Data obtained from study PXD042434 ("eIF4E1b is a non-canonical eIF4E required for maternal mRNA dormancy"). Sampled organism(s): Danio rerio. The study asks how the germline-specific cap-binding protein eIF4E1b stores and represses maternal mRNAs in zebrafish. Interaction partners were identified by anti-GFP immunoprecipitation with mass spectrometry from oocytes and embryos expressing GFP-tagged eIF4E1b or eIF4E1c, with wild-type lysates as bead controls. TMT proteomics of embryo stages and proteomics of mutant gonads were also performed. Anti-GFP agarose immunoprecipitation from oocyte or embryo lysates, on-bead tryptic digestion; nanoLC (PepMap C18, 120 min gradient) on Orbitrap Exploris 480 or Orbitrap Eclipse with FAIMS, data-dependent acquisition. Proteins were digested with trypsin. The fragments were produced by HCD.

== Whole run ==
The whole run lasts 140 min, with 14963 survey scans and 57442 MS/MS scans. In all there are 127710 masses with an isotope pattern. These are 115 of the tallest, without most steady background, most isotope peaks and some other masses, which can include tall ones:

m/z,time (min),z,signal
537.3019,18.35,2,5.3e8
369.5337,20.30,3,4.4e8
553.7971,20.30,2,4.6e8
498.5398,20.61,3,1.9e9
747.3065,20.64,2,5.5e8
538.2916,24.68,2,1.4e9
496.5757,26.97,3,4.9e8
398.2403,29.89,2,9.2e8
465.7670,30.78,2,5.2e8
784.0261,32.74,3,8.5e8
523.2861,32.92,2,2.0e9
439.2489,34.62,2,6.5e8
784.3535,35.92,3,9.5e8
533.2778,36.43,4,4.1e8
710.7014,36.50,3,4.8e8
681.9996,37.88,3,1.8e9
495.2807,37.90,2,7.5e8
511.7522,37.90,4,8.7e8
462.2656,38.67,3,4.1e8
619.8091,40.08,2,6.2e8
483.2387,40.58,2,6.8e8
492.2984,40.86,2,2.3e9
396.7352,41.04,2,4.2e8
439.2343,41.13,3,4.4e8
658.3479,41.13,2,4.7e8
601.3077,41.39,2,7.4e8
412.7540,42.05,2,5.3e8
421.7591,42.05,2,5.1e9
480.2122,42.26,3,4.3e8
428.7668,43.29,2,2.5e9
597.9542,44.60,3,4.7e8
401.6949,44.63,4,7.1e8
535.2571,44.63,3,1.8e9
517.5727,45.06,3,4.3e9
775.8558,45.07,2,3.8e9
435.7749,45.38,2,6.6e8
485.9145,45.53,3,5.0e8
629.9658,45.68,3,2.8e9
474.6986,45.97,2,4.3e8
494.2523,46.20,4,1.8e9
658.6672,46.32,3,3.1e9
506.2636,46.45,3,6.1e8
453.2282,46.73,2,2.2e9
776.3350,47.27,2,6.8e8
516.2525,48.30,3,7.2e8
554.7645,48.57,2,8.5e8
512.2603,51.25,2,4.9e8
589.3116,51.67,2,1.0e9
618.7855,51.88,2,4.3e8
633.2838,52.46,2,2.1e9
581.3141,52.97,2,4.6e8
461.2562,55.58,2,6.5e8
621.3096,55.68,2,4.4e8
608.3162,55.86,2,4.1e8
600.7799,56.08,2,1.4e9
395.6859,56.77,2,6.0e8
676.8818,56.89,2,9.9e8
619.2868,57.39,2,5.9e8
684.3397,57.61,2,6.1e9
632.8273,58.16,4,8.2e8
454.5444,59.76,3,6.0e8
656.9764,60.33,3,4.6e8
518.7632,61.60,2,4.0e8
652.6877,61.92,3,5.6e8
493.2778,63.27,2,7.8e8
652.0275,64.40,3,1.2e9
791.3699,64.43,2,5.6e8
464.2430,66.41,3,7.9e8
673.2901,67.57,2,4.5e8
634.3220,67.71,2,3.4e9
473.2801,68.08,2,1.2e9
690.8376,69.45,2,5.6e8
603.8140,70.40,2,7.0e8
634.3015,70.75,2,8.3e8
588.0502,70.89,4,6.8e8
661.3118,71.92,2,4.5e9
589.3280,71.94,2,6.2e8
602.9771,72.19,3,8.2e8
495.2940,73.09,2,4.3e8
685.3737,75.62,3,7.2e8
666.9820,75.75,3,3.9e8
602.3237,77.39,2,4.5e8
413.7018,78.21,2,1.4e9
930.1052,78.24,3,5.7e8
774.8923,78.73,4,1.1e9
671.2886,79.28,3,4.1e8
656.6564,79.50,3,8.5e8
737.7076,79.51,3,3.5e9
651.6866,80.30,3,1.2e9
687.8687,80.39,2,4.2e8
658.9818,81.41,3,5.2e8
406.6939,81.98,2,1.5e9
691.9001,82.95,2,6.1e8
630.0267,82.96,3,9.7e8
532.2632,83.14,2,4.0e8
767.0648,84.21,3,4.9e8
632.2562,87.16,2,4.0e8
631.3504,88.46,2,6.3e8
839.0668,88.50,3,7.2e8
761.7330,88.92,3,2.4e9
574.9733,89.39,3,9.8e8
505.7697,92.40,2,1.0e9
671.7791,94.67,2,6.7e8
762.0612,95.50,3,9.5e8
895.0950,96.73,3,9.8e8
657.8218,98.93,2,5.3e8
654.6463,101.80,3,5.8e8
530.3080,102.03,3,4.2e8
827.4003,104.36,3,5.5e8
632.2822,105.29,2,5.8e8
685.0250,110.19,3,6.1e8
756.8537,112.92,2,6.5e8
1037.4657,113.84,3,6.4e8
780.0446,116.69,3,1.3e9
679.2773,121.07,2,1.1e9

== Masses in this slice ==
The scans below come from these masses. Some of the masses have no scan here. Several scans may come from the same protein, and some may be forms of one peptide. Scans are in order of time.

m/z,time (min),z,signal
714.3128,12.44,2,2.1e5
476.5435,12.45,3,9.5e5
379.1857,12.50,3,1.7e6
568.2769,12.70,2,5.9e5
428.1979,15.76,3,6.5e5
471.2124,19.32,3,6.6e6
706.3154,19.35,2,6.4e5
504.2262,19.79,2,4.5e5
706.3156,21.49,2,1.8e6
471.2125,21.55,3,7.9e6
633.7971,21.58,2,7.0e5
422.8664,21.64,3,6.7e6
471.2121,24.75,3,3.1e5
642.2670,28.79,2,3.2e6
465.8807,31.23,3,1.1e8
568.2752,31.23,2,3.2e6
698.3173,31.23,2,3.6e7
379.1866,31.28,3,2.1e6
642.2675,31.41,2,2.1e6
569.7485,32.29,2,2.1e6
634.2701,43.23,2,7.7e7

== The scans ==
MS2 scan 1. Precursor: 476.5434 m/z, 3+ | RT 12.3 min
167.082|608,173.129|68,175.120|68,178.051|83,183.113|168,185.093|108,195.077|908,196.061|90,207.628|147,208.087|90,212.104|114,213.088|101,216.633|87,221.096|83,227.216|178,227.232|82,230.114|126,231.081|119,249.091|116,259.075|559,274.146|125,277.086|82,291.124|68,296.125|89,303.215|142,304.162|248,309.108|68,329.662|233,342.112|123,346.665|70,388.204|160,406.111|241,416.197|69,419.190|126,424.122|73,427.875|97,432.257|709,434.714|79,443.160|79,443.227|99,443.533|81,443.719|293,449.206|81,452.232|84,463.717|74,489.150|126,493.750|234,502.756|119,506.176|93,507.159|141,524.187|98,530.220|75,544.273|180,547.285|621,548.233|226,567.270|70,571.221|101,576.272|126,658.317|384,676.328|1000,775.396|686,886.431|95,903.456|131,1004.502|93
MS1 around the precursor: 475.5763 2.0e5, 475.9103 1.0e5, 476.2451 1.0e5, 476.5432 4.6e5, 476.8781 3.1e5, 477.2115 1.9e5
Fragment annotation: 303.215 y2 +RK, 432.257 y3 +E, 216.633 y3^2, 547.285 y4 +D, 274.146 y4^2, 676.328 y5 +E, 775.396 y6 +V, 388.204 y6^2, 903.456 y7 +Q, 452.232 y7^2, 1004.502 y8 +T, 502.756 y8^2, 576.272 y9^2 +M(ox), 277.086 b2 +EM(ox), 424.122 b3 +M(ox), 207.628 y3-18^2, 658.317 y5-18, 329.662 y5-18^2, 886.431 y7-17, 443.227 y7-18^2, 443.719 y7-17^2, 493.750 y8-18^2, 544.273 y9-64^2, 567.270 y9-18^2, 213.088 b2-64, 259.075 b2-18, 406.111 b3-18, 507.159 b4-18, 249.091 a2, 212.104 int(TQ-18), 230.114 int(TQ), 524.187 int(M(ox)M(ox)TQ), 530.220 int(EDER)
Assignment: EM(ox)M(ox)TQVEDERK
Certainty: 99%
Not ruled out: n/a

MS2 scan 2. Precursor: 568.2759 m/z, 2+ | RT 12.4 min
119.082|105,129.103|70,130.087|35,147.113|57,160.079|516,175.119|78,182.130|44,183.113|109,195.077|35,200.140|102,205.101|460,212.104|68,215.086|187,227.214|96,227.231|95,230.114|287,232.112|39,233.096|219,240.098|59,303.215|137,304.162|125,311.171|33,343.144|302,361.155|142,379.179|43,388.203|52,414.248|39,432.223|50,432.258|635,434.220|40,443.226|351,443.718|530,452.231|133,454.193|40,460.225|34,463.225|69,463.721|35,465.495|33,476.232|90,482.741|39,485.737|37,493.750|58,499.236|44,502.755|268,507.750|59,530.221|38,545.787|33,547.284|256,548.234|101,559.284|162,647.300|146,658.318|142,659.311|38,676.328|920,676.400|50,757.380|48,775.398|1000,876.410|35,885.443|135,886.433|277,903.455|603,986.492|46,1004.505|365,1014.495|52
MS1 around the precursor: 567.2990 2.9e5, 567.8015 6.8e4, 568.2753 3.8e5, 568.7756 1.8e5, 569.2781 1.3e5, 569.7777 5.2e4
Relative to scan 1, the neutral mass is about 292.07 Da lighter. Shared peaks include that scan's y4, y5, y6, y6^2, y7, y7^2, y8 and y8^2.
Fragment annotation: 147.113 y1 +K, 303.215 y2 +R, 432.258 y3 +E, 547.284 y4 +D, 676.328 y5 +E, 775.398 y6 +V, 388.203 y6^2, 903.455 y7 +Q, 452.231 y7^2, 1004.505 y8 +T, 502.755 y8^2, 233.096 b2 +MT, 361.155 b3 +Q, 460.225 b4 +V, 129.103 y1-18, 130.087 y1-17, 414.248 y3-18, 658.318 y5-18, 757.380 y6-18, 885.443 y7-18, 886.433 y7-17, 443.226 y7-18^2, 443.718 y7-17^2, 986.492 y8-18, 493.750 y8-18^2, 215.086 b2-18, 343.144 b3-18, 205.101 a2, 212.104 int(TQ-18), 230.114 int(TQ), 530.221 int(EDER)
Assignment: MTQVEDERK
Certainty: 99%
Not ruled out: n/a

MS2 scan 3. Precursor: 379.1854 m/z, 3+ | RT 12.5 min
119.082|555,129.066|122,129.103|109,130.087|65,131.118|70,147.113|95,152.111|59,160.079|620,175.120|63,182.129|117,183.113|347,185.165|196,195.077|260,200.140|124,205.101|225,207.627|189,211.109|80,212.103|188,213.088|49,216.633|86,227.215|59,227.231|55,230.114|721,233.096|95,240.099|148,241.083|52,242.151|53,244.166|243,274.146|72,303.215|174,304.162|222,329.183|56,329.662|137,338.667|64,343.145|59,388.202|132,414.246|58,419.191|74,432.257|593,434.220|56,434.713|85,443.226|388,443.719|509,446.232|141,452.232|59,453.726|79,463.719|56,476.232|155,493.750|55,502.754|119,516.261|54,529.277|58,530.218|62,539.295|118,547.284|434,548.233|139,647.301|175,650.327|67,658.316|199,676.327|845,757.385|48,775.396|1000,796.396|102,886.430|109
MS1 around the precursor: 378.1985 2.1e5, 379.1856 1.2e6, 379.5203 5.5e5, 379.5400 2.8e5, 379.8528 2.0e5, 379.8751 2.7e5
Same neutral mass as scan 2, at another charge and at about the same time. The peaks in common include scan 2's y2, y3, y4, y5, y6, y6^2, y7^2 and y8^2.
Fragment annotation: 147.113 y1 +K, 303.215 y2 +R, 152.111 y2^2, 432.257 y3 +E, 216.633 y3^2, 547.284 y4 +D, 274.146 y4^2, 676.327 y5 +E, 338.667 y5^2, 775.396 y6 +V, 388.202 y6^2, 452.232 y7^2 +Q, 502.754 y8^2 +T, 233.096 b2 +MT, 129.103 y1-18, 130.087 y1-17, 414.246 y3-18, 207.627 y3-18^2, 529.277 y4-18, 658.316 y5-18, 329.662 y5-18^2, 757.385 y6-18, 886.430 y7-17, 443.226 y7-18^2, 443.719 y7-17^2, 493.750 y8-18^2, 343.145 b3-18, 205.101 a2, 212.103 int(TQ-18), 230.114 int(TQ), 329.183 int(TQV), 530.218 int(EDER)
Assignment: MTQVEDERK
Certainty: 99%
Not ruled out: n/a

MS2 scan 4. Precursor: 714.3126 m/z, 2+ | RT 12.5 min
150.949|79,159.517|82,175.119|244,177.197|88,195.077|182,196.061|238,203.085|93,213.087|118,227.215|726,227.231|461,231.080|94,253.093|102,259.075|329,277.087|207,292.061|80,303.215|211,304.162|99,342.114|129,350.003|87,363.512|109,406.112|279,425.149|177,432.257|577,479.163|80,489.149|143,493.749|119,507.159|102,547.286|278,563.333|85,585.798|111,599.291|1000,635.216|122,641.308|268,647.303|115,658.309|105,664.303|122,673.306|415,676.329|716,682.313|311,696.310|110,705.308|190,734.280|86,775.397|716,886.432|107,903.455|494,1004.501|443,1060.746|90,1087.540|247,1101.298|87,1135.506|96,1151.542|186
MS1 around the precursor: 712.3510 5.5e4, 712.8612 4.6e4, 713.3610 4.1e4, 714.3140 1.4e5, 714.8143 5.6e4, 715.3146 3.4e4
Same neutral mass as scan 1, in a different charge state and at about the same time. Shared peaks include that scan's b2, y2, y3, y4, y5, y6, y7 and y8.
Fragment annotation: 303.215 y2 +RK, 432.257 y3 +E, 547.286 y4 +D, 676.329 y5 +E, 775.397 y6 +V, 903.455 y7 +Q, 1004.501 y8 +T, 1151.542 y9 +M(ox), 277.087 b2 +EM(ox), 886.432 y7-17, 493.749 y8-18^2, 1087.540 y9-64, 213.087 b2-64, 259.075 b2-18, 406.112 b3-18, 507.159 b4-18, 635.216 b5-18, 682.313 parent-64^2, 705.308 parent-18^2
Assignment: EM(ox)M(ox)TQVEDERK
Certainty: 99%
Not ruled out: n/a

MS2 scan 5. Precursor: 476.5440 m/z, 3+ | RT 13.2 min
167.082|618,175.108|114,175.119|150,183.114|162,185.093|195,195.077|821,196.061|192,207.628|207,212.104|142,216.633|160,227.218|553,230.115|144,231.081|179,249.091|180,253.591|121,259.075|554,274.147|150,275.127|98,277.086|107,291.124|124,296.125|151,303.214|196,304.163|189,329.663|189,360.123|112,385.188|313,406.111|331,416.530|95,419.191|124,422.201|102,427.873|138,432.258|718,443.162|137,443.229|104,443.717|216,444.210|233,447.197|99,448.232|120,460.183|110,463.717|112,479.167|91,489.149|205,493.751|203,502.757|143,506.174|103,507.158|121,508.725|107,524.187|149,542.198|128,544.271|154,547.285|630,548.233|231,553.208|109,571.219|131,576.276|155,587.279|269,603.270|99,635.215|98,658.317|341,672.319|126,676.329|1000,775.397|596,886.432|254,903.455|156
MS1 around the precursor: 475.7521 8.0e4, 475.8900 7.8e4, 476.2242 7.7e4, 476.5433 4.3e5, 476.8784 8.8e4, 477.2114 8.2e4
Same neutral mass as scan 4, at another charge. Shared peaks include that scan's b2, y2, y3, y4, y5, y6 and y7.
Fragment annotation: 303.214 y2 +RK, 432.258 y3 +E, 216.633 y3^2, 547.285 y4 +D, 274.147 y4^2, 676.329 y5 +E, 775.397 y6 +V, 903.455 y7 +Q, 502.757 y8^2 +T, 576.276 y9^2 +M(ox), 277.086 b2 +EM(ox), 207.628 y3-18^2, 658.317 y5-18, 329.663 y5-18^2, 886.432 y7-17, 443.229 y7-18^2, 443.717 y7-17^2, 493.751 y8-18^2, 544.271 y9-64^2, 259.075 b2-18, 360.123 b3-64, 406.111 b3-18, 507.158 b4-18, 635.215 b5-18, 249.091 a2, 212.104 int(TQ-18), 230.115 int(TQ), 524.187 int(M(ox)M(ox)TQ)
Assignment: EM(ox)M(ox)TQVEDERK
Certainty: 99%
Not ruled out: n/a

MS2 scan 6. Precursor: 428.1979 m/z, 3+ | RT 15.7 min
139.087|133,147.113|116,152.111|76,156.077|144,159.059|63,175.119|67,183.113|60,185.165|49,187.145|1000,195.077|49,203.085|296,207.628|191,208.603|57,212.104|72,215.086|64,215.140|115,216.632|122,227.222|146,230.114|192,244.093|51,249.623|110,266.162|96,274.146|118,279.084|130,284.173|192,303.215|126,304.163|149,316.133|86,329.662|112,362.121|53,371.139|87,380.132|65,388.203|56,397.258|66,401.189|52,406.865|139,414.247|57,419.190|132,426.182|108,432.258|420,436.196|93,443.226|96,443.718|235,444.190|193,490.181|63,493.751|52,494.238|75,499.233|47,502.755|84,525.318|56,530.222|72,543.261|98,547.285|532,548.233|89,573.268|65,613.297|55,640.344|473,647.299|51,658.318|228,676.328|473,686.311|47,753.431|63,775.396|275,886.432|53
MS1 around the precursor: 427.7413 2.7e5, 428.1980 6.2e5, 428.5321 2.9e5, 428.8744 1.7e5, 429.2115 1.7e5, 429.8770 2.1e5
Relative to scan 1, the neutral mass is about 145.04 Da lighter. Recurring here: scan 1's y3, y3^2, y4, y4^2, y5, y6, y6^2 and y8^2. Shifted by that mass: scan 1's b3 to 279.084 (b2 here).
Fragment annotation: 147.113 y1 +K, 303.215 y2 +R, 152.111 y2^2, 432.258 y3 +E, 216.632 y3^2, 547.285 y4 +D, 274.146 y4^2, 676.328 y5 +E, 775.396 y6 +V, 388.203 y6^2, 502.755 y8^2 +TQ, 279.084 b2 +M(ox)M, 380.132 b3 +T, 414.247 y3-18, 207.628 y3-18^2, 658.318 y5-18, 329.662 y5-18^2, 886.432 y7-17, 443.226 y7-18^2, 443.718 y7-17^2, 493.751 y8-18^2, 494.238 y8-17^2, 215.086 b2-64, 316.133 b3-64, 362.121 b3-18, 444.190 b4-64, 490.181 b4-18, 543.261 b5-64, 406.865 parent-64^3, 212.104 int(TQ-18), 230.114 int(TQ), 530.222 int(EDER)
Assignment: M(ox)MTQVEDERK
Certainty: 80%
Not ruled out: MM(ox)TQVEDERK (20%)

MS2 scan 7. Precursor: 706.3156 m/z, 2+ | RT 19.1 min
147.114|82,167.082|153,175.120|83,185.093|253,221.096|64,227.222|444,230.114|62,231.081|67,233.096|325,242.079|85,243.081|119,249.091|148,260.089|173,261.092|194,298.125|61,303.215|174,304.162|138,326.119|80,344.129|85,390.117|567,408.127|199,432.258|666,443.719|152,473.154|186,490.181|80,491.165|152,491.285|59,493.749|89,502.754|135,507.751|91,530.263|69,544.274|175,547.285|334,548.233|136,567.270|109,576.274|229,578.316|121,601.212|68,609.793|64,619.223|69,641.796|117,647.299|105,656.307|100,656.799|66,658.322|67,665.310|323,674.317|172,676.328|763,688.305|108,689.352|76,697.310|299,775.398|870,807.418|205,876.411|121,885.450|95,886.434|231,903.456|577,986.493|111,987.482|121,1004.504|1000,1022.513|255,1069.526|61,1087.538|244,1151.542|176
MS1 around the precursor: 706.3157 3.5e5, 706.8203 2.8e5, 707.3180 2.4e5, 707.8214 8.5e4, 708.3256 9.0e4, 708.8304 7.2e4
Relative to scan 1, the neutral mass is about 15.99 Da lighter. The peaks in common include scan 1's y3, y4, y5, y6, y7, y8, y8^2 and y9^2. Shifted by that mass: scan 1's b2 to 261.092, b3 to 408.127.
Fragment annotation: 147.114 y1 +K, 303.215 y2 +R, 432.258 y3 +E, 547.285 y4 +D, 676.328 y5 +E, 775.398 y6 +V, 903.456 y7 +Q, 1004.504 y8 +T, 502.754 y8^2, 1151.542 y9 +M(ox), 576.274 y9^2, 641.796 y10^2 +M, 261.092 b2 +EM, 408.127 b3 +M(ox), 530.263 y4-17, 658.322 y5-18, 885.450 y7-18, 886.434 y7-17, 443.719 y7-17^2, 986.493 y8-18, 987.482 y8-17, 493.749 y8-18^2, 1087.538 y9-64, 544.274 y9-64^2, 567.270 y9-18^2, 609.793 y10-64^2, 243.081 b2-18, 344.129 b3-64, 390.117 b3-18, 491.165 b4-18, 619.223 b5-18, 233.096 a2, 674.317 parent-64^2, 697.310 parent-18^2, 221.096 int(M(ox)T-28), 230.114 int(TQ), 231.081 int(M(ox)T-18), 249.091 int(M(ox)T)
Assignment: EMM(ox)TQVEDERK
Certainty: 99%
Not ruled out: n/a

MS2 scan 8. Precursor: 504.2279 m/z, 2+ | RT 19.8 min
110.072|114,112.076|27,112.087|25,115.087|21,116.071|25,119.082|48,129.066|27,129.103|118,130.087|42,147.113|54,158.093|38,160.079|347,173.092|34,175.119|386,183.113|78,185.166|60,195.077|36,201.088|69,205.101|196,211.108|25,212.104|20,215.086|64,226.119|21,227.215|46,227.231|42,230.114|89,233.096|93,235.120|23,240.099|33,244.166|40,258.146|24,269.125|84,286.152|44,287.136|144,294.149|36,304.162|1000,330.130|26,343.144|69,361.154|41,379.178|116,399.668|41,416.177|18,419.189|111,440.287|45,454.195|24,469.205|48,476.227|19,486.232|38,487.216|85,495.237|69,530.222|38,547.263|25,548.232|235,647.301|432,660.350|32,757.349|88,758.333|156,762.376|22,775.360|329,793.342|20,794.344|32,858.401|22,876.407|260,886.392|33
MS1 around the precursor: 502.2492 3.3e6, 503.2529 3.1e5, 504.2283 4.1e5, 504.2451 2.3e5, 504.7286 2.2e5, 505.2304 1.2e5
Compared with scan 3, this peptide measures about 128.09 Da lighter. The peaks in common include that scan's b2. Moved by the same mass: that scan's y2 to 175.119 (y1 here), y3 to 304.162 (y2 here), y4 to 419.189 (y3 here), y5 to 548.232 (y4 here), y6 to 647.301 (y5 here).
Fragment annotation: 175.119 y1 +R, 304.162 y2 +E, 419.189 y3 +D, 548.232 y4 +E, 647.301 y5 +V, 775.360 y6 +Q, 876.407 y7 +T, 233.096 b2 +MT, 361.154 b3 +Q, 158.093 y1-17, 286.152 y2-18, 287.136 y2-17, 530.222 y4-18, 757.349 y6-18, 758.333 y6-17, 379.178 y6-18^2, 858.401 y7-18, 215.086 b2-18, 343.144 b3-18, 205.101 a2, 212.104 int(TQ-18), 230.114 int(TQ), 112.087 imm R-17
Assignment: MTQVEDER
Certainty: 99%
Not ruled out: n/a

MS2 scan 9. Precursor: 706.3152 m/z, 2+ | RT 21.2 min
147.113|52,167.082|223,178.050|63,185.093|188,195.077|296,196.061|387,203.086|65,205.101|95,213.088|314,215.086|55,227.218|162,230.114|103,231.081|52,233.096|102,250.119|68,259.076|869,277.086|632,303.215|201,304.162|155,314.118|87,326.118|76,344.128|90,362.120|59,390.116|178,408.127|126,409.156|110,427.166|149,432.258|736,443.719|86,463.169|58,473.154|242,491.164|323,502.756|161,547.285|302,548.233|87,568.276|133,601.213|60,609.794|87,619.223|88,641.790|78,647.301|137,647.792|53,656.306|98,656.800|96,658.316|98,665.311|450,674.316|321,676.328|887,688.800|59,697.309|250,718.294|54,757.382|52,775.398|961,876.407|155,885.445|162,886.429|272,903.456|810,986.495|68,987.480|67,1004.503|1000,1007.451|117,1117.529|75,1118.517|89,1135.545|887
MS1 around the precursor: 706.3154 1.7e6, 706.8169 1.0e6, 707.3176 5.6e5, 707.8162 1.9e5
Same precursor as scan 7, but 2 min later. A modification may sit on another residue here, which would move the fragments between the two sites. Recurring here: scan 7's y3, y4, y5, y6, y7, y8, y8^2 and y10^2.
Fragment annotation: 147.113 y1 +K, 303.215 y2 +R, 432.258 y3 +E, 547.285 y4 +D, 676.328 y5 +E, 775.398 y6 +V, 903.456 y7 +Q, 1004.503 y8 +T, 502.756 y8^2, 1135.545 y9 +M, 568.276 y9^2, 641.790 y10^2 +M(ox), 277.086 b2 +EM(ox), 408.127 b3 +M, 658.316 y5-18, 757.382 y6-18, 885.445 y7-18, 886.429 y7-17, 443.719 y7-17^2, 986.495 y8-18, 987.480 y8-17, 1117.529 y9-18, 1118.517 y9-17, 609.794 y10-64^2, 213.088 b2-64, 259.076 b2-18, 344.128 b3-64, 390.116 b3-18, 491.164 b4-18, 619.223 b5-18, 718.294 b6-18, 674.316 parent-64^2, 697.309 parent-18^2, 205.101 int(MT-28), 215.086 int(MT-18), 230.114 int(TQ), 233.096 int(MT)
Assignment: EM(ox)MTQVEDERK
Certainty: 99%
Not ruled out: n/a

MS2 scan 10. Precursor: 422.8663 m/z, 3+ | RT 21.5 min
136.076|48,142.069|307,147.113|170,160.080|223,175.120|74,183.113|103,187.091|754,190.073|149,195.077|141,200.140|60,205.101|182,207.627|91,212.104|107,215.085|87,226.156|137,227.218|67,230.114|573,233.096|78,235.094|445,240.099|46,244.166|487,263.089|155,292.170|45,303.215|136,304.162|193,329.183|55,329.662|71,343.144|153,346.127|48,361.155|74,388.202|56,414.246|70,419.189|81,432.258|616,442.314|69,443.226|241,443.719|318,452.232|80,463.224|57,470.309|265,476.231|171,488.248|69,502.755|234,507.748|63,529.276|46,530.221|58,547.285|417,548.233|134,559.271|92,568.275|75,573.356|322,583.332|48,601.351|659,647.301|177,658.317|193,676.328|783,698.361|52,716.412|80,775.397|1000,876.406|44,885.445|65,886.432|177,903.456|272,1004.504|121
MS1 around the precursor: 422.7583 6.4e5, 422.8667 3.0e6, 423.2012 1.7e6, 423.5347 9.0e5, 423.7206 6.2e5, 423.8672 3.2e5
Against scan 2, the neutral mass is about 131.04 Da heavier. Recurring here: scan 2's y4, y5, y6, y6^2, y7, y7^2, y8 and y8^2.
Fragment annotation: 147.113 y1 +K, 303.215 y2 +R, 432.258 y3 +E, 547.285 y4 +D, 676.328 y5 +E, 775.397 y6 +V, 388.202 y6^2, 903.456 y7 +Q, 452.232 y7^2, 1004.504 y8 +T, 502.755 y8^2, 568.275 y9^2 +M, 263.089 b2 +MM, 414.246 y3-18, 207.627 y3-18^2, 529.276 y4-18, 658.317 y5-18, 329.662 y5-18^2, 885.445 y7-18, 886.432 y7-17, 443.226 y7-18^2, 443.719 y7-17^2, 559.271 y9-18^2, 346.127 b3-18, 235.094 a2, 205.101 int(MT-28), 212.104 int(TQ-18), 215.085 int(MT-18), 230.114 int(TQ), 233.096 int(MT), 329.183 int(TQV), 343.144 int(MTQ-18), 361.155 int(MTQ), 530.221 int(EDER)
Assignment: MMTQVEDERK
Certainty: 99%
Not ruled out: n/a

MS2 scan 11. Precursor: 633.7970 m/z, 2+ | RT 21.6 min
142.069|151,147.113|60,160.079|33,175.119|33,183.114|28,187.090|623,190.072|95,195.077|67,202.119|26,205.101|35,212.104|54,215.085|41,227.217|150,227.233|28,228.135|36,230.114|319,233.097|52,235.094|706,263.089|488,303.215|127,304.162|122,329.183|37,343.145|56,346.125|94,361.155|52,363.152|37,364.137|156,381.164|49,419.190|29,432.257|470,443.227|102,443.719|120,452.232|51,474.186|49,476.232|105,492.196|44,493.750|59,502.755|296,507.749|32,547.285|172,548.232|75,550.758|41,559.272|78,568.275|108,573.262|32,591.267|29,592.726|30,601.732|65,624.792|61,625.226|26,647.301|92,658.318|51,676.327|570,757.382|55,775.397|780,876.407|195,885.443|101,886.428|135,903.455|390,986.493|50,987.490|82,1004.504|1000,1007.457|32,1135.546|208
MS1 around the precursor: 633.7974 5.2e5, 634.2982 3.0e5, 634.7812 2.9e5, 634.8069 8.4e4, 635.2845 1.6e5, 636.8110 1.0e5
Same neutral mass as scan 10, at another charge and at about the same time. The peaks in common include scan 10's y4, y5, y6, y7, y7^2, y8, y8^2 and y9^2.
Fragment annotation: 147.113 y1 +K, 303.215 y2 +R, 432.257 y3 +E, 547.285 y4 +D, 676.327 y5 +E, 775.397 y6 +V, 903.455 y7 +Q, 452.232 y7^2, 1004.504 y8 +T, 502.755 y8^2, 1135.546 y9 +M, 568.275 y9^2, 263.089 b2 +MM, 364.137 b3 +T, 492.196 b4 +Q, 591.267 b5 +V, 658.318 y5-18, 757.382 y6-18, 885.443 y7-18, 886.428 y7-17, 443.227 y7-18^2, 443.719 y7-17^2, 986.493 y8-18, 493.750 y8-18^2, 559.272 y9-18^2, 346.125 b3-18, 474.186 b4-18, 235.094 a2, 624.792 parent-18^2, 202.119 int(TQ-28), 205.101 int(MT-28), 212.104 int(TQ-18), 215.085 int(MT-18), 228.135 int(QV), 230.114 int(TQ), 233.097 int(MT), 329.183 int(TQV), 343.145 int(MTQ-18), 361.155 int(MTQ)
Assignment: MMTQVEDERK
Certainty: 99%
Not ruled out: n/a

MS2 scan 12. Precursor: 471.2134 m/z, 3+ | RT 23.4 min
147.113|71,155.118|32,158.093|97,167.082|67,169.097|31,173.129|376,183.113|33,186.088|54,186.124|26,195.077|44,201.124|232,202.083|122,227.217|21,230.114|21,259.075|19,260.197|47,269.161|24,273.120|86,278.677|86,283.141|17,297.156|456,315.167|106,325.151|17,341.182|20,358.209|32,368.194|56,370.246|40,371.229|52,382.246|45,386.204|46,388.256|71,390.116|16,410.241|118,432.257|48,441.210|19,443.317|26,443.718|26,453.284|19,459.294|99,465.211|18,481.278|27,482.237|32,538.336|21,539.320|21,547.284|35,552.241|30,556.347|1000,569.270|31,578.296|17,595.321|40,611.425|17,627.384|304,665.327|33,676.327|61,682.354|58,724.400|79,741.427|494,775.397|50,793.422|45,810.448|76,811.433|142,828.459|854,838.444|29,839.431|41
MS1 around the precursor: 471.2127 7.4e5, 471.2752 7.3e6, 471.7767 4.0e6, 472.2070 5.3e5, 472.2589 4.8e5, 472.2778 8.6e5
Same neutral mass as scan 7, at another charge, but 4 min later. A modification may sit on another residue here, which would move the fragments between the two sites. Recurring here: that scan's y1, y3, y4, y5 and y6.
Fragment annotation: 147.113 y1 +K, 432.257 y3 +ER, 547.284 y4 +D, 676.327 y5 +E, 775.397 y6 +V, 443.718 y7-17^2, 259.075 b2-18, 390.116 b3-18, 465.211 parent-18^3
Assignment: EM(ox)MTQVEDERK
Certainty: 50%
Not ruled out: EMM(ox)TQVEDERK (35%)
Probably co-isolated: ISNAPAQIK (2+), giving 201.124 b2, 260.197 y2, 315.167 b3, 386.204 b4, 388.256 y3, 459.294 y4, 556.347 y5, 627.384 y6, 682.354 b7, 741.427 y7, 828.459 y8

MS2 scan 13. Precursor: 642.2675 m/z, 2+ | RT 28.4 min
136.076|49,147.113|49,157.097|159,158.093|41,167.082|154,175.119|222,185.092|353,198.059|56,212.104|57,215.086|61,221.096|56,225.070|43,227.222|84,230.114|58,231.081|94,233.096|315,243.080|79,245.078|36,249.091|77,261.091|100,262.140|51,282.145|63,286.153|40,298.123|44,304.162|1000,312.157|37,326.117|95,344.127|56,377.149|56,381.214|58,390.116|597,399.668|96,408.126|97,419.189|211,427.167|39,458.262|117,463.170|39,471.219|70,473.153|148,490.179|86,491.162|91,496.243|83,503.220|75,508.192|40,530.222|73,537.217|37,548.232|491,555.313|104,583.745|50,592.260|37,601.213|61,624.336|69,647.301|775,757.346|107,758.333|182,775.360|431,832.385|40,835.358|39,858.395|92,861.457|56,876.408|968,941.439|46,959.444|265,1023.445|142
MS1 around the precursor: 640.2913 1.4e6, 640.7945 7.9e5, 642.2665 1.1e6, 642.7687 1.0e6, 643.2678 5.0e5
Compared with scan 9, the neutral mass is about 128.10 Da lighter. Shared peaks include that scan's b3. Moved by the same mass: scan 9's y2 to 175.119 (y1 here), y3 to 304.162 (y2 here), y4 to 419.189 (y3 here), y5 to 548.232 (y4 here), y6 to 647.301 (y5 here).
Fragment annotation: 175.119 y1 +R, 304.162 y2 +E, 419.189 y3 +D, 548.232 y4 +E, 647.301 y5 +V, 775.360 y6 +Q, 876.408 y7 +T, 1023.445 y8 +M(ox), 261.091 b2 +EM, 408.126 b3 +M(ox), 158.093 y1-17, 286.153 y2-18, 530.222 y4-18, 757.346 y6-18, 758.333 y6-17, 858.395 y7-18, 959.444 y8-64, 503.220 y8-18^2, 243.080 b2-18, 344.127 b3-64, 390.116 b3-18, 491.162 b4-18, 233.096 a2, 212.104 int(TQ-18), 221.096 int(M(ox)T-28), 230.114 int(TQ), 231.081 int(M(ox)T-18), 245.078 int(ED), 249.091 int(M(ox)T), 377.149 int(M(ox)TQ), 508.192 int(MM(ox)TQ)
Assignment: EMM(ox)TQVEDER
Certainty: 99%
Not ruled out: n/a

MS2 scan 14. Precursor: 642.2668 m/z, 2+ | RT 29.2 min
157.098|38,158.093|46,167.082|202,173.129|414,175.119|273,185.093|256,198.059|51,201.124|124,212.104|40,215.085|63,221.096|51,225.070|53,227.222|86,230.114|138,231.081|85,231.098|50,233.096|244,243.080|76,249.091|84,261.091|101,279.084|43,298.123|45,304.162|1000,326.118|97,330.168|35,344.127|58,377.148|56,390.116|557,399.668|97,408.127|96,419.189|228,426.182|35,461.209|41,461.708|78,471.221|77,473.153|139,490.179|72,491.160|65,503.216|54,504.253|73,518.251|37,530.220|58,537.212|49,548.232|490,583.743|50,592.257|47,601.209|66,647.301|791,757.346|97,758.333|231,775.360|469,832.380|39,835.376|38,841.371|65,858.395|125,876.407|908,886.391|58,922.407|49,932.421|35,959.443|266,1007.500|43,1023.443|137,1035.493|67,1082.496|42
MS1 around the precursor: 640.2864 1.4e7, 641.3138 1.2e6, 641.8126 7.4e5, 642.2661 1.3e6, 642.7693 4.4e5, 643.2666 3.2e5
Same precursor as scan 13. The peaks in common include that scan's y1, y2, y3, y4, y5, y6, y7 and y8.
Fragment annotation: 175.119 y1 +R, 304.162 y2 +E, 419.189 y3 +D, 548.232 y4 +E, 647.301 y5 +V, 775.360 y6 +Q, 876.407 y7 +T, 1023.443 y8 +M(ox), 261.091 b2 +EM, 408.127 b3 +M(ox), 158.093 y1-17, 530.220 y4-18, 757.346 y6-18, 758.333 y6-17, 858.395 y7-18, 959.443 y8-64, 503.216 y8-18^2, 243.080 b2-18, 344.127 b3-64, 390.116 b3-18, 491.160 b4-18, 233.096 a2, 212.104 int(TQ-18), 221.096 int(M(ox)T-28), 230.114 int(TQ), 231.081 int(M(ox)T-18), 249.091 int(M(ox)T), 279.084 int(MM(ox)), 377.148 int(M(ox)TQ)
Assignment: EMM(ox)TQVEDER
Certainty: 99%
Not ruled out: n/a

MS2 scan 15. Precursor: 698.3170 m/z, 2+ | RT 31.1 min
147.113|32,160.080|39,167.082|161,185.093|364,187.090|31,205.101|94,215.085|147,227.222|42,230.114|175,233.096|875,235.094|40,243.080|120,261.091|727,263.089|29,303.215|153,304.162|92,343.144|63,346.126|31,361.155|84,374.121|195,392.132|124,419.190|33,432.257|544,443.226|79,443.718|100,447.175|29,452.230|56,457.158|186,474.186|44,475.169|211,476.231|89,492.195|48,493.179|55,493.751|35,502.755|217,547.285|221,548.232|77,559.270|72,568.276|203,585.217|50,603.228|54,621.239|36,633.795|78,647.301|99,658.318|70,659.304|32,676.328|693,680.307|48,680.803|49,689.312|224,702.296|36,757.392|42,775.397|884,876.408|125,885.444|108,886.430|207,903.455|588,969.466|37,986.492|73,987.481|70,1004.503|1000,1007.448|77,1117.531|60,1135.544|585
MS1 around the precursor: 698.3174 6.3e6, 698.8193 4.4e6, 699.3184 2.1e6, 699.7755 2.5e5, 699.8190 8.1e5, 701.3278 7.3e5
Relative to scan 9, this peptide measures about 16.00 Da lighter. Recurring here: scan 9's y4, y5, y6, y7, y8, y8^2, y9 and y9^2. Shifted by that mass, divided by the ion's charge: that scan's b2 to 261.091, b3 to 392.132, y10^2 to 633.795.
Fragment annotation: 147.113 y1 +K, 303.215 y2 +R, 432.257 y3 +E, 547.285 y4 +D, 676.328 y5 +E, 775.397 y6 +V, 903.455 y7 +Q, 452.230 y7^2, 1004.503 y8 +T, 502.755 y8^2, 1135.544 y9 +M, 568.276 y9^2, 633.795 y10^2 +M, 261.091 b2 +EM, 392.132 b3 +M, 493.179 b4 +T, 621.239 b5 +Q, 658.318 y5-18, 659.304 y5-17, 757.392 y6-18, 885.444 y7-18, 886.430 y7-17, 443.226 y7-18^2, 443.718 y7-17^2, 986.492 y8-18, 987.481 y8-17, 493.751 y8-18^2, 1117.531 y9-18, 559.270 y9-18^2, 243.080 b2-18, 374.121 b3-18, 475.169 b4-18, 603.228 b5-18, 702.296 b6-18, 233.096 a2, 689.312 parent-18^2, 230.114 int(TQ), 235.094 int(MM-28), 263.089 int(MM), 343.144 int(MTQ-18), 361.155 int(MTQ), 492.195 int(MMTQ)
Assignment: EMMTQVEDERK
Certainty: 99%
Not ruled out: n/a

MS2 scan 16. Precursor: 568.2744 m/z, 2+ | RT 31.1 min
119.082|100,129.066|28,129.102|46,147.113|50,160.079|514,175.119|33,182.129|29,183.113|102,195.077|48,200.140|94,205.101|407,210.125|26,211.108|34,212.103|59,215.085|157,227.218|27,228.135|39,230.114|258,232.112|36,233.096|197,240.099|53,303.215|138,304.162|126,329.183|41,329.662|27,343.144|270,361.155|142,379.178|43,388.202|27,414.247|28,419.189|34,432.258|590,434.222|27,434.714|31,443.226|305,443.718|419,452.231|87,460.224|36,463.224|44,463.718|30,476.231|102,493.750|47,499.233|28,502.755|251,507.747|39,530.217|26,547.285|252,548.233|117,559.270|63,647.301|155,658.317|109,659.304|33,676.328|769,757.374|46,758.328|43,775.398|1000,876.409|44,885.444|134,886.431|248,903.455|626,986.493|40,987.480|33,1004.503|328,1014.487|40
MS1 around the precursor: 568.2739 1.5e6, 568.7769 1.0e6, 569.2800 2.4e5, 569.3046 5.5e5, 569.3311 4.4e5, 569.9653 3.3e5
Same neutral mass as scan 3, at another charge, but 19 min later. Shared peaks include that scan's y2, y3, y4, y5, y6, y6^2, y7^2 and y8^2.
Fragment annotation: 147.113 y1 +K, 303.215 y2 +R, 432.258 y3 +E, 547.285 y4 +D, 676.328 y5 +E, 775.398 y6 +V, 388.202 y6^2, 903.455 y7 +Q, 452.231 y7^2, 1004.503 y8 +T, 502.755 y8^2, 233.096 b2 +MT, 361.155 b3 +Q, 460.224 b4 +V, 129.102 y1-18, 414.247 y3-18, 658.317 y5-18, 659.304 y5-17, 329.662 y5-18^2, 885.444 y7-18, 886.431 y7-17, 443.226 y7-18^2, 443.718 y7-17^2, 986.493 y8-18, 987.480 y8-17, 493.750 y8-18^2, 215.085 b2-18, 343.144 b3-18, 205.101 a2, 559.270 parent-18^2, 200.140 int(QV-28), 212.103 int(TQ-18), 228.135 int(QV), 230.114 int(TQ), 329.183 int(TQV)
Assignment: MTQVEDERK
Certainty: 99%
Not ruled out: n/a

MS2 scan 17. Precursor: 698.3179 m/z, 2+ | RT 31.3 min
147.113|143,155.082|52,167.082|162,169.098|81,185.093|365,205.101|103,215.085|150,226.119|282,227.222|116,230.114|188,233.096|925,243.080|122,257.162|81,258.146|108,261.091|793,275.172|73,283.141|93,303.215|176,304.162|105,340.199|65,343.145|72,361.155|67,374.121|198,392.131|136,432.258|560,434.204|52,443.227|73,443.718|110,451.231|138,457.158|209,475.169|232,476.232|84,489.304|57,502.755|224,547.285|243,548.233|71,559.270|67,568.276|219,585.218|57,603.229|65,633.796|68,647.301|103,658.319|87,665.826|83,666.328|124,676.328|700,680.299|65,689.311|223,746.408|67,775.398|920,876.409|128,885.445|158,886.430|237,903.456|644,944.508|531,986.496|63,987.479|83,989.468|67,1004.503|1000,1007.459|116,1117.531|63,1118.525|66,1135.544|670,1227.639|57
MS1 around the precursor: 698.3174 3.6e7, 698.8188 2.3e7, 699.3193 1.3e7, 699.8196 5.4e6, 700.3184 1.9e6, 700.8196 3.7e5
Same precursor as scan 15 and at about the same time. Recurring here: scan 15's y5, y6, y7, y8, y8^2, y9, y9^2 and y10^2.
Fragment annotation: 147.113 y1 +K, 303.215 y2 +R, 432.258 y3 +E, 547.285 y4 +D, 676.328 y5 +E, 775.398 y6 +V, 903.456 y7 +Q, 1004.503 y8 +T, 502.755 y8^2, 1135.544 y9 +M, 568.276 y9^2, 633.796 y10^2 +M, 261.091 b2 +EM, 392.131 b3 +M, 658.319 y5-18, 885.445 y7-18, 886.430 y7-17, 443.227 y7-18^2, 443.718 y7-17^2, 986.496 y8-18, 987.479 y8-17, 1117.531 y9-18, 1118.525 y9-17, 559.270 y9-18^2, 243.080 b2-18, 374.121 b3-18, 475.169 b4-18, 603.229 b5-18, 233.096 a2, 689.311 parent-18^2, 230.114 int(TQ), 343.145 int(MTQ-18), 361.155 int(MTQ)
Assignment: EMMTQVEDERK
Certainty: 99%
Not ruled out: n/a

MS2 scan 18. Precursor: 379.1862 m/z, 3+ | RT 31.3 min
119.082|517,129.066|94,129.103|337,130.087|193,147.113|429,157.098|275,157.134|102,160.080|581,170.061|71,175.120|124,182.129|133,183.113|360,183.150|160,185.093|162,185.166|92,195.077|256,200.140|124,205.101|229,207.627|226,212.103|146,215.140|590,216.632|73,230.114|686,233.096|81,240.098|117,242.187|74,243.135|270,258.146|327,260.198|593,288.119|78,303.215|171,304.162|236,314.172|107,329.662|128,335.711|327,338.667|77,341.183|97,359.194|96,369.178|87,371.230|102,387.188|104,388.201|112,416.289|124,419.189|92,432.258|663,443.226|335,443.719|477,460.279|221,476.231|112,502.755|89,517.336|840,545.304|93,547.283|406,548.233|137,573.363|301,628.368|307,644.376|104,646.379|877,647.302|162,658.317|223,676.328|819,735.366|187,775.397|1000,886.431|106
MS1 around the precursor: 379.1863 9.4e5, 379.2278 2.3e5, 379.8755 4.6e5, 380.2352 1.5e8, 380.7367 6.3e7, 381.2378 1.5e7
Same neutral mass as scan 2, at another charge, but 19 min later. Shared peaks include that scan's y1, y2, y3, y4, y5, y6, y6^2 and y8^2.
Fragment annotation: 147.113 y1 +K, 303.215 y2 +R, 432.258 y3 +E, 216.632 y3^2, 547.283 y4 +D, 676.328 y5 +E, 338.667 y5^2, 775.397 y6 +V, 388.201 y6^2, 502.755 y8^2 +TQ, 233.096 b2 +MT, 129.103 y1-18, 130.087 y1-17, 207.627 y3-18^2, 658.317 y5-18, 329.662 y5-18^2, 886.431 y7-17, 443.226 y7-18^2, 443.719 y7-17^2, 205.101 a2
Assignment: MTQVEDERK
Certainty: 99%
Not ruled out: n/a

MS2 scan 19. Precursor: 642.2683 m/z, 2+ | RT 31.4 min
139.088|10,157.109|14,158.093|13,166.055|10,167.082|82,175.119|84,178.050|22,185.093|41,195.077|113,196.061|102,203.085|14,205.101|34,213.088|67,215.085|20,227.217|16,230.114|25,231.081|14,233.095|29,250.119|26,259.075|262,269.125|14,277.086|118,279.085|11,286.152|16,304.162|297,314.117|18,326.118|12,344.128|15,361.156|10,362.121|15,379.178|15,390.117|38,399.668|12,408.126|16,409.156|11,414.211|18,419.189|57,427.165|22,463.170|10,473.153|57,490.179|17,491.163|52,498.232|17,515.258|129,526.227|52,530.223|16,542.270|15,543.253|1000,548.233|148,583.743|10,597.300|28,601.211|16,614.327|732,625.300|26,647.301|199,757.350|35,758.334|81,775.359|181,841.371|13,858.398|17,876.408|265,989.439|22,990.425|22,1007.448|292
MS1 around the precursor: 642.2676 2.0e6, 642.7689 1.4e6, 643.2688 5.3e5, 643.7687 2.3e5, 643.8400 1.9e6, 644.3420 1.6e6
Same precursor as scan 13, but 3 min later. A modification may sit on another residue here, which would move the fragments between the two sites. The peaks in common include scan 13's b3, y1, y2, y3, y4, y5, y6 and y7.
Fragment annotation: 175.119 y1 +R, 304.162 y2 +E, 419.189 y3 +D, 548.233 y4 +E, 647.301 y5 +V, 775.359 y6 +Q, 876.408 y7 +T, 1007.448 y8 +M, 277.086 b2 +EM(ox), 408.126 b3 +M, 157.109 y1-18, 158.093 y1-17, 286.152 y2-18, 530.223 y4-18, 757.350 y6-18, 758.334 y6-17, 379.178 y6-18^2, 858.398 y7-18, 989.439 y8-18, 990.425 y8-17, 213.088 b2-64, 259.075 b2-18, 344.128 b3-64, 390.117 b3-18, 491.163 b4-18, 205.101 int(MT-28), 215.085 int(MT-18), 230.114 int(TQ), 233.095 int(MT), 279.085 int(M(ox)M), 361.156 int(MTQ)
Assignment: EM(ox)MTQVEDER
Certainty: 99%
Not ruled out: n/a

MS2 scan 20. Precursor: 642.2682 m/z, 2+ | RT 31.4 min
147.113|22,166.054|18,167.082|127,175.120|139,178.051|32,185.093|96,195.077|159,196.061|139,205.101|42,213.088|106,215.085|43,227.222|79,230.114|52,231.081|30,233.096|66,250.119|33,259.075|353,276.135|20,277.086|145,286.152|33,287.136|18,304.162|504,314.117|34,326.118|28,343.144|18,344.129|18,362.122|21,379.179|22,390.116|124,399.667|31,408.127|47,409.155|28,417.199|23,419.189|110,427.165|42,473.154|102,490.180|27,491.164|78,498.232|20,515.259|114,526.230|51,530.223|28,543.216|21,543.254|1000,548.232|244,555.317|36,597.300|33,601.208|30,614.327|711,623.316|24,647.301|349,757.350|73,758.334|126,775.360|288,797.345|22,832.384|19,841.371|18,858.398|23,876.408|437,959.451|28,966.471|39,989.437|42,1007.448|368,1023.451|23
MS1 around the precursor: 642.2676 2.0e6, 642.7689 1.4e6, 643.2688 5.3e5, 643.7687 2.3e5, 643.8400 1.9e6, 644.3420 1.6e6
Same precursor as scan 19 and at about the same time. Shared peaks include that scan's y1, y2, y3, y4, y5, y6, y7 and y8.
Fragment annotation: 175.120 y1 +R, 304.162 y2 +E, 419.189 y3 +D, 548.232 y4 +E, 647.301 y5 +V, 775.360 y6 +Q, 876.408 y7 +T, 1007.448 y8 +M, 277.086 b2 +EM(ox), 408.127 b3 +M, 286.152 y2-18, 287.136 y2-17, 530.223 y4-18, 757.350 y6-18, 758.334 y6-17, 379.179 y6-18^2, 858.398 y7-18, 989.437 y8-18, 213.088 b2-64, 259.075 b2-18, 344.129 b3-64, 390.116 b3-18, 491.164 b4-18, 205.101 int(MT-28), 215.085 int(MT-18), 230.114 int(TQ), 233.096 int(MT)
Assignment: EM(ox)MTQVEDER
Certainty: 99%
Not ruled out: n/a

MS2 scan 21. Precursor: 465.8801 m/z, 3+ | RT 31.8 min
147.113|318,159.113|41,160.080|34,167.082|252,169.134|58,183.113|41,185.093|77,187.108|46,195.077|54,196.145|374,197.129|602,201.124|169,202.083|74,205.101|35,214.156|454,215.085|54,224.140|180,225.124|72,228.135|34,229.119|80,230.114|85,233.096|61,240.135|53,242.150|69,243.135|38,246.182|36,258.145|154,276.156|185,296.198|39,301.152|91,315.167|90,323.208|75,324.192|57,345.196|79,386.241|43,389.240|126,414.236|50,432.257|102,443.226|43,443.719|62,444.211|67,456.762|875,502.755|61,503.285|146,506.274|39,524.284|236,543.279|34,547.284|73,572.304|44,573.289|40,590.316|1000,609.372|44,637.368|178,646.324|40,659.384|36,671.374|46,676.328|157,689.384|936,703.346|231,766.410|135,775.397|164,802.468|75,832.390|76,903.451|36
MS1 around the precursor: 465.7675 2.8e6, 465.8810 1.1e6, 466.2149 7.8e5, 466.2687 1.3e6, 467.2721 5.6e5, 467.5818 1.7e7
The same neutral mass as scan 15, in a different charge state. The peaks in common include that scan's y1, y3, y4, y5, y6, y7 and y8^2.
Fragment annotation: 147.113 y1 +K, 432.257 y3 +ER, 547.284 y4 +D, 676.328 y5 +E, 775.397 y6 +V, 903.451 y7 +Q, 502.755 y8^2 +T, 443.226 y7-18^2, 443.719 y7-17^2, 233.096 a2
Assignment: EMMTQVEDERK
Certainty: 85%
Not ruled out: n/a

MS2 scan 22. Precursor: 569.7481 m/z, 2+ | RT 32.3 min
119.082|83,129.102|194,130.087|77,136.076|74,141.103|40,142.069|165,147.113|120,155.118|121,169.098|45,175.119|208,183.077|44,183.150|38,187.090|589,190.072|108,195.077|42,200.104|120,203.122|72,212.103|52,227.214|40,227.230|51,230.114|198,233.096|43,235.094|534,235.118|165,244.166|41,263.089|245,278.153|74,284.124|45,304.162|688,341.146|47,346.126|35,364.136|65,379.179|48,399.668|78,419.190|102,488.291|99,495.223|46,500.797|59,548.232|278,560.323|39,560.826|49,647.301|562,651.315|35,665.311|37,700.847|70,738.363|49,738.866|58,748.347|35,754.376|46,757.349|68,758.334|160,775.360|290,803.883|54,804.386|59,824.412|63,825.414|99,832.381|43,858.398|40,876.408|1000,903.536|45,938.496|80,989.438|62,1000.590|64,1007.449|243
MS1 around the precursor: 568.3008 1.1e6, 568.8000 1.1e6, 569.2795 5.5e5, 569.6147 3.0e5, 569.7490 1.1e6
Against scan 10, this peptide measures about 128.10 Da lighter. Shared peaks include that scan's b2. Shifted by that mass: scan 10's y2 to 175.119 (y1 here), y3 to 304.162 (y2 here), y4 to 419.190 (y3 here), y5 to 548.232 (y4 here), y6 to 647.301 (y5 here).
Fragment annotation: 175.119 y1 +R, 304.162 y2 +E, 419.190 y3 +D, 548.232 y4 +E, 647.301 y5 +V, 775.360 y6 +Q, 876.408 y7 +T, 1007.449 y8 +M, 263.089 b2 +MM, 364.136 b3 +T, 757.349 y6-18, 758.334 y6-17, 379.179 y6-18^2, 858.398 y7-18, 989.438 y8-18, 495.223 y8-18^2, 346.126 b3-18, 235.094 a2, 212.103 int(TQ-18), 230.114 int(TQ), 233.096 int(MT)
Assignment: MMTQVEDER
Certainty: 99%
Not ruled out: n/a

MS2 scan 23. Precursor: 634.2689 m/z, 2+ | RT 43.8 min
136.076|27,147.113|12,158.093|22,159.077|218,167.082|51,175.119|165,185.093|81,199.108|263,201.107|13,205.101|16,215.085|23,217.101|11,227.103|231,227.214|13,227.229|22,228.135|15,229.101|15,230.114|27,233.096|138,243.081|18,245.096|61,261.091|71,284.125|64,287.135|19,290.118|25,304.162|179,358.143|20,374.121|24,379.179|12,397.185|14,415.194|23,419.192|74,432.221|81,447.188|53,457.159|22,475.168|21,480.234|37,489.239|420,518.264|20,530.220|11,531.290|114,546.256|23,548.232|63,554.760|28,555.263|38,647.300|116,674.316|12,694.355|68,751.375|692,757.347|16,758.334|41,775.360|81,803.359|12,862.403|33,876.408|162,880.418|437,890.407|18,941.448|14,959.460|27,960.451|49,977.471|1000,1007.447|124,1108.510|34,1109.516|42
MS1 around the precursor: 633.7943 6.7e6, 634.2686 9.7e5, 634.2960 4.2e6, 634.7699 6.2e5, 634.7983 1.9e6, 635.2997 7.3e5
Against scan 14, the neutral mass is about 16.00 Da lighter. Shared peaks include that scan's b2, y1, y2, y3, y4, y5, y6 and y7. Moved by the same mass: scan 14's y8 to 1007.447.
Fragment annotation: 175.119 y1 +R, 304.162 y2 +E, 419.192 y3 +D, 548.232 y4 +E, 647.300 y5 +V, 775.360 y6 +Q, 876.408 y7 +T, 1007.447 y8 +M, 261.091 b2 +EM, 158.093 y1-17, 287.135 y2-17, 530.220 y4-18, 757.347 y6-18, 758.334 y6-17, 379.179 y6-18^2, 243.081 b2-18, 374.121 b3-18, 475.168 b4-18, 233.096 a2
Assignment: EMMTQVEDER
Certainty: 99%
Not ruled out: n/a
Probably co-isolated: SAMPEGYVQER (2+), giving 159.077 b2, 290.118 b3, 432.221 y3, 531.290 y4, 694.355 y5, 751.375 y6, 880.418 y7, 977.471 y8, 1108.510 y9

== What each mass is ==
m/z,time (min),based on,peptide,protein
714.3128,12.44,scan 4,EM(ox)M(ox)TQVEDERK,myh11a
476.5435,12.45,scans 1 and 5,EM(ox)M(ox)TQVEDERK,myh11a
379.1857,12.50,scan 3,MTQVEDERK,myh11a
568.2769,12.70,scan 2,MTQVEDERK,myh11a
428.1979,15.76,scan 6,M(ox)MTQVEDERK (site uncertain),myh11a
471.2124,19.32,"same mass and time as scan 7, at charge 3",EMM(ox)TQVEDERK,myh11a
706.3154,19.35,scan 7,EMM(ox)TQVEDERK,myh11a
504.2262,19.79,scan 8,MTQVEDER,myh11a
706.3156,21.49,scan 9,EM(ox)MTQVEDERK,myh11a
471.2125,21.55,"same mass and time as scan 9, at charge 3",EM(ox)MTQVEDERK,myh11a
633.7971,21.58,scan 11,MMTQVEDERK,myh11a
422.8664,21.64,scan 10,MMTQVEDERK,myh11a
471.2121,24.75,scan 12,EM(ox)MTQVEDERK (site uncertain),myh11a
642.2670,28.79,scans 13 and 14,EMM(ox)TQVEDER,myh11a
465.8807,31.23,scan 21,EMMTQVEDERK,myh11a
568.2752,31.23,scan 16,MTQVEDERK,myh11a
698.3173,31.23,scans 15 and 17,EMMTQVEDERK,myh11a
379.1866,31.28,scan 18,MTQVEDERK,myh11a
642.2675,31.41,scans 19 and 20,EM(ox)MTQVEDER,myh11a
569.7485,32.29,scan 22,MMTQVEDER,myh11a
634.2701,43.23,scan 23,EMMTQVEDER,myh11a

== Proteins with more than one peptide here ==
- Scans 1, 2, 3, 4, 5, 6, 7, 8, 9, 10, 11, 12, 13, 14, 15, 16, 17, 18, 19, 20, 21, 22 and 23: 6 peptides of Myosin-11a isoform X1 (myh11a, A0A8M9QFE6). These scans cover residues 1860-1870 of its 1983 residues.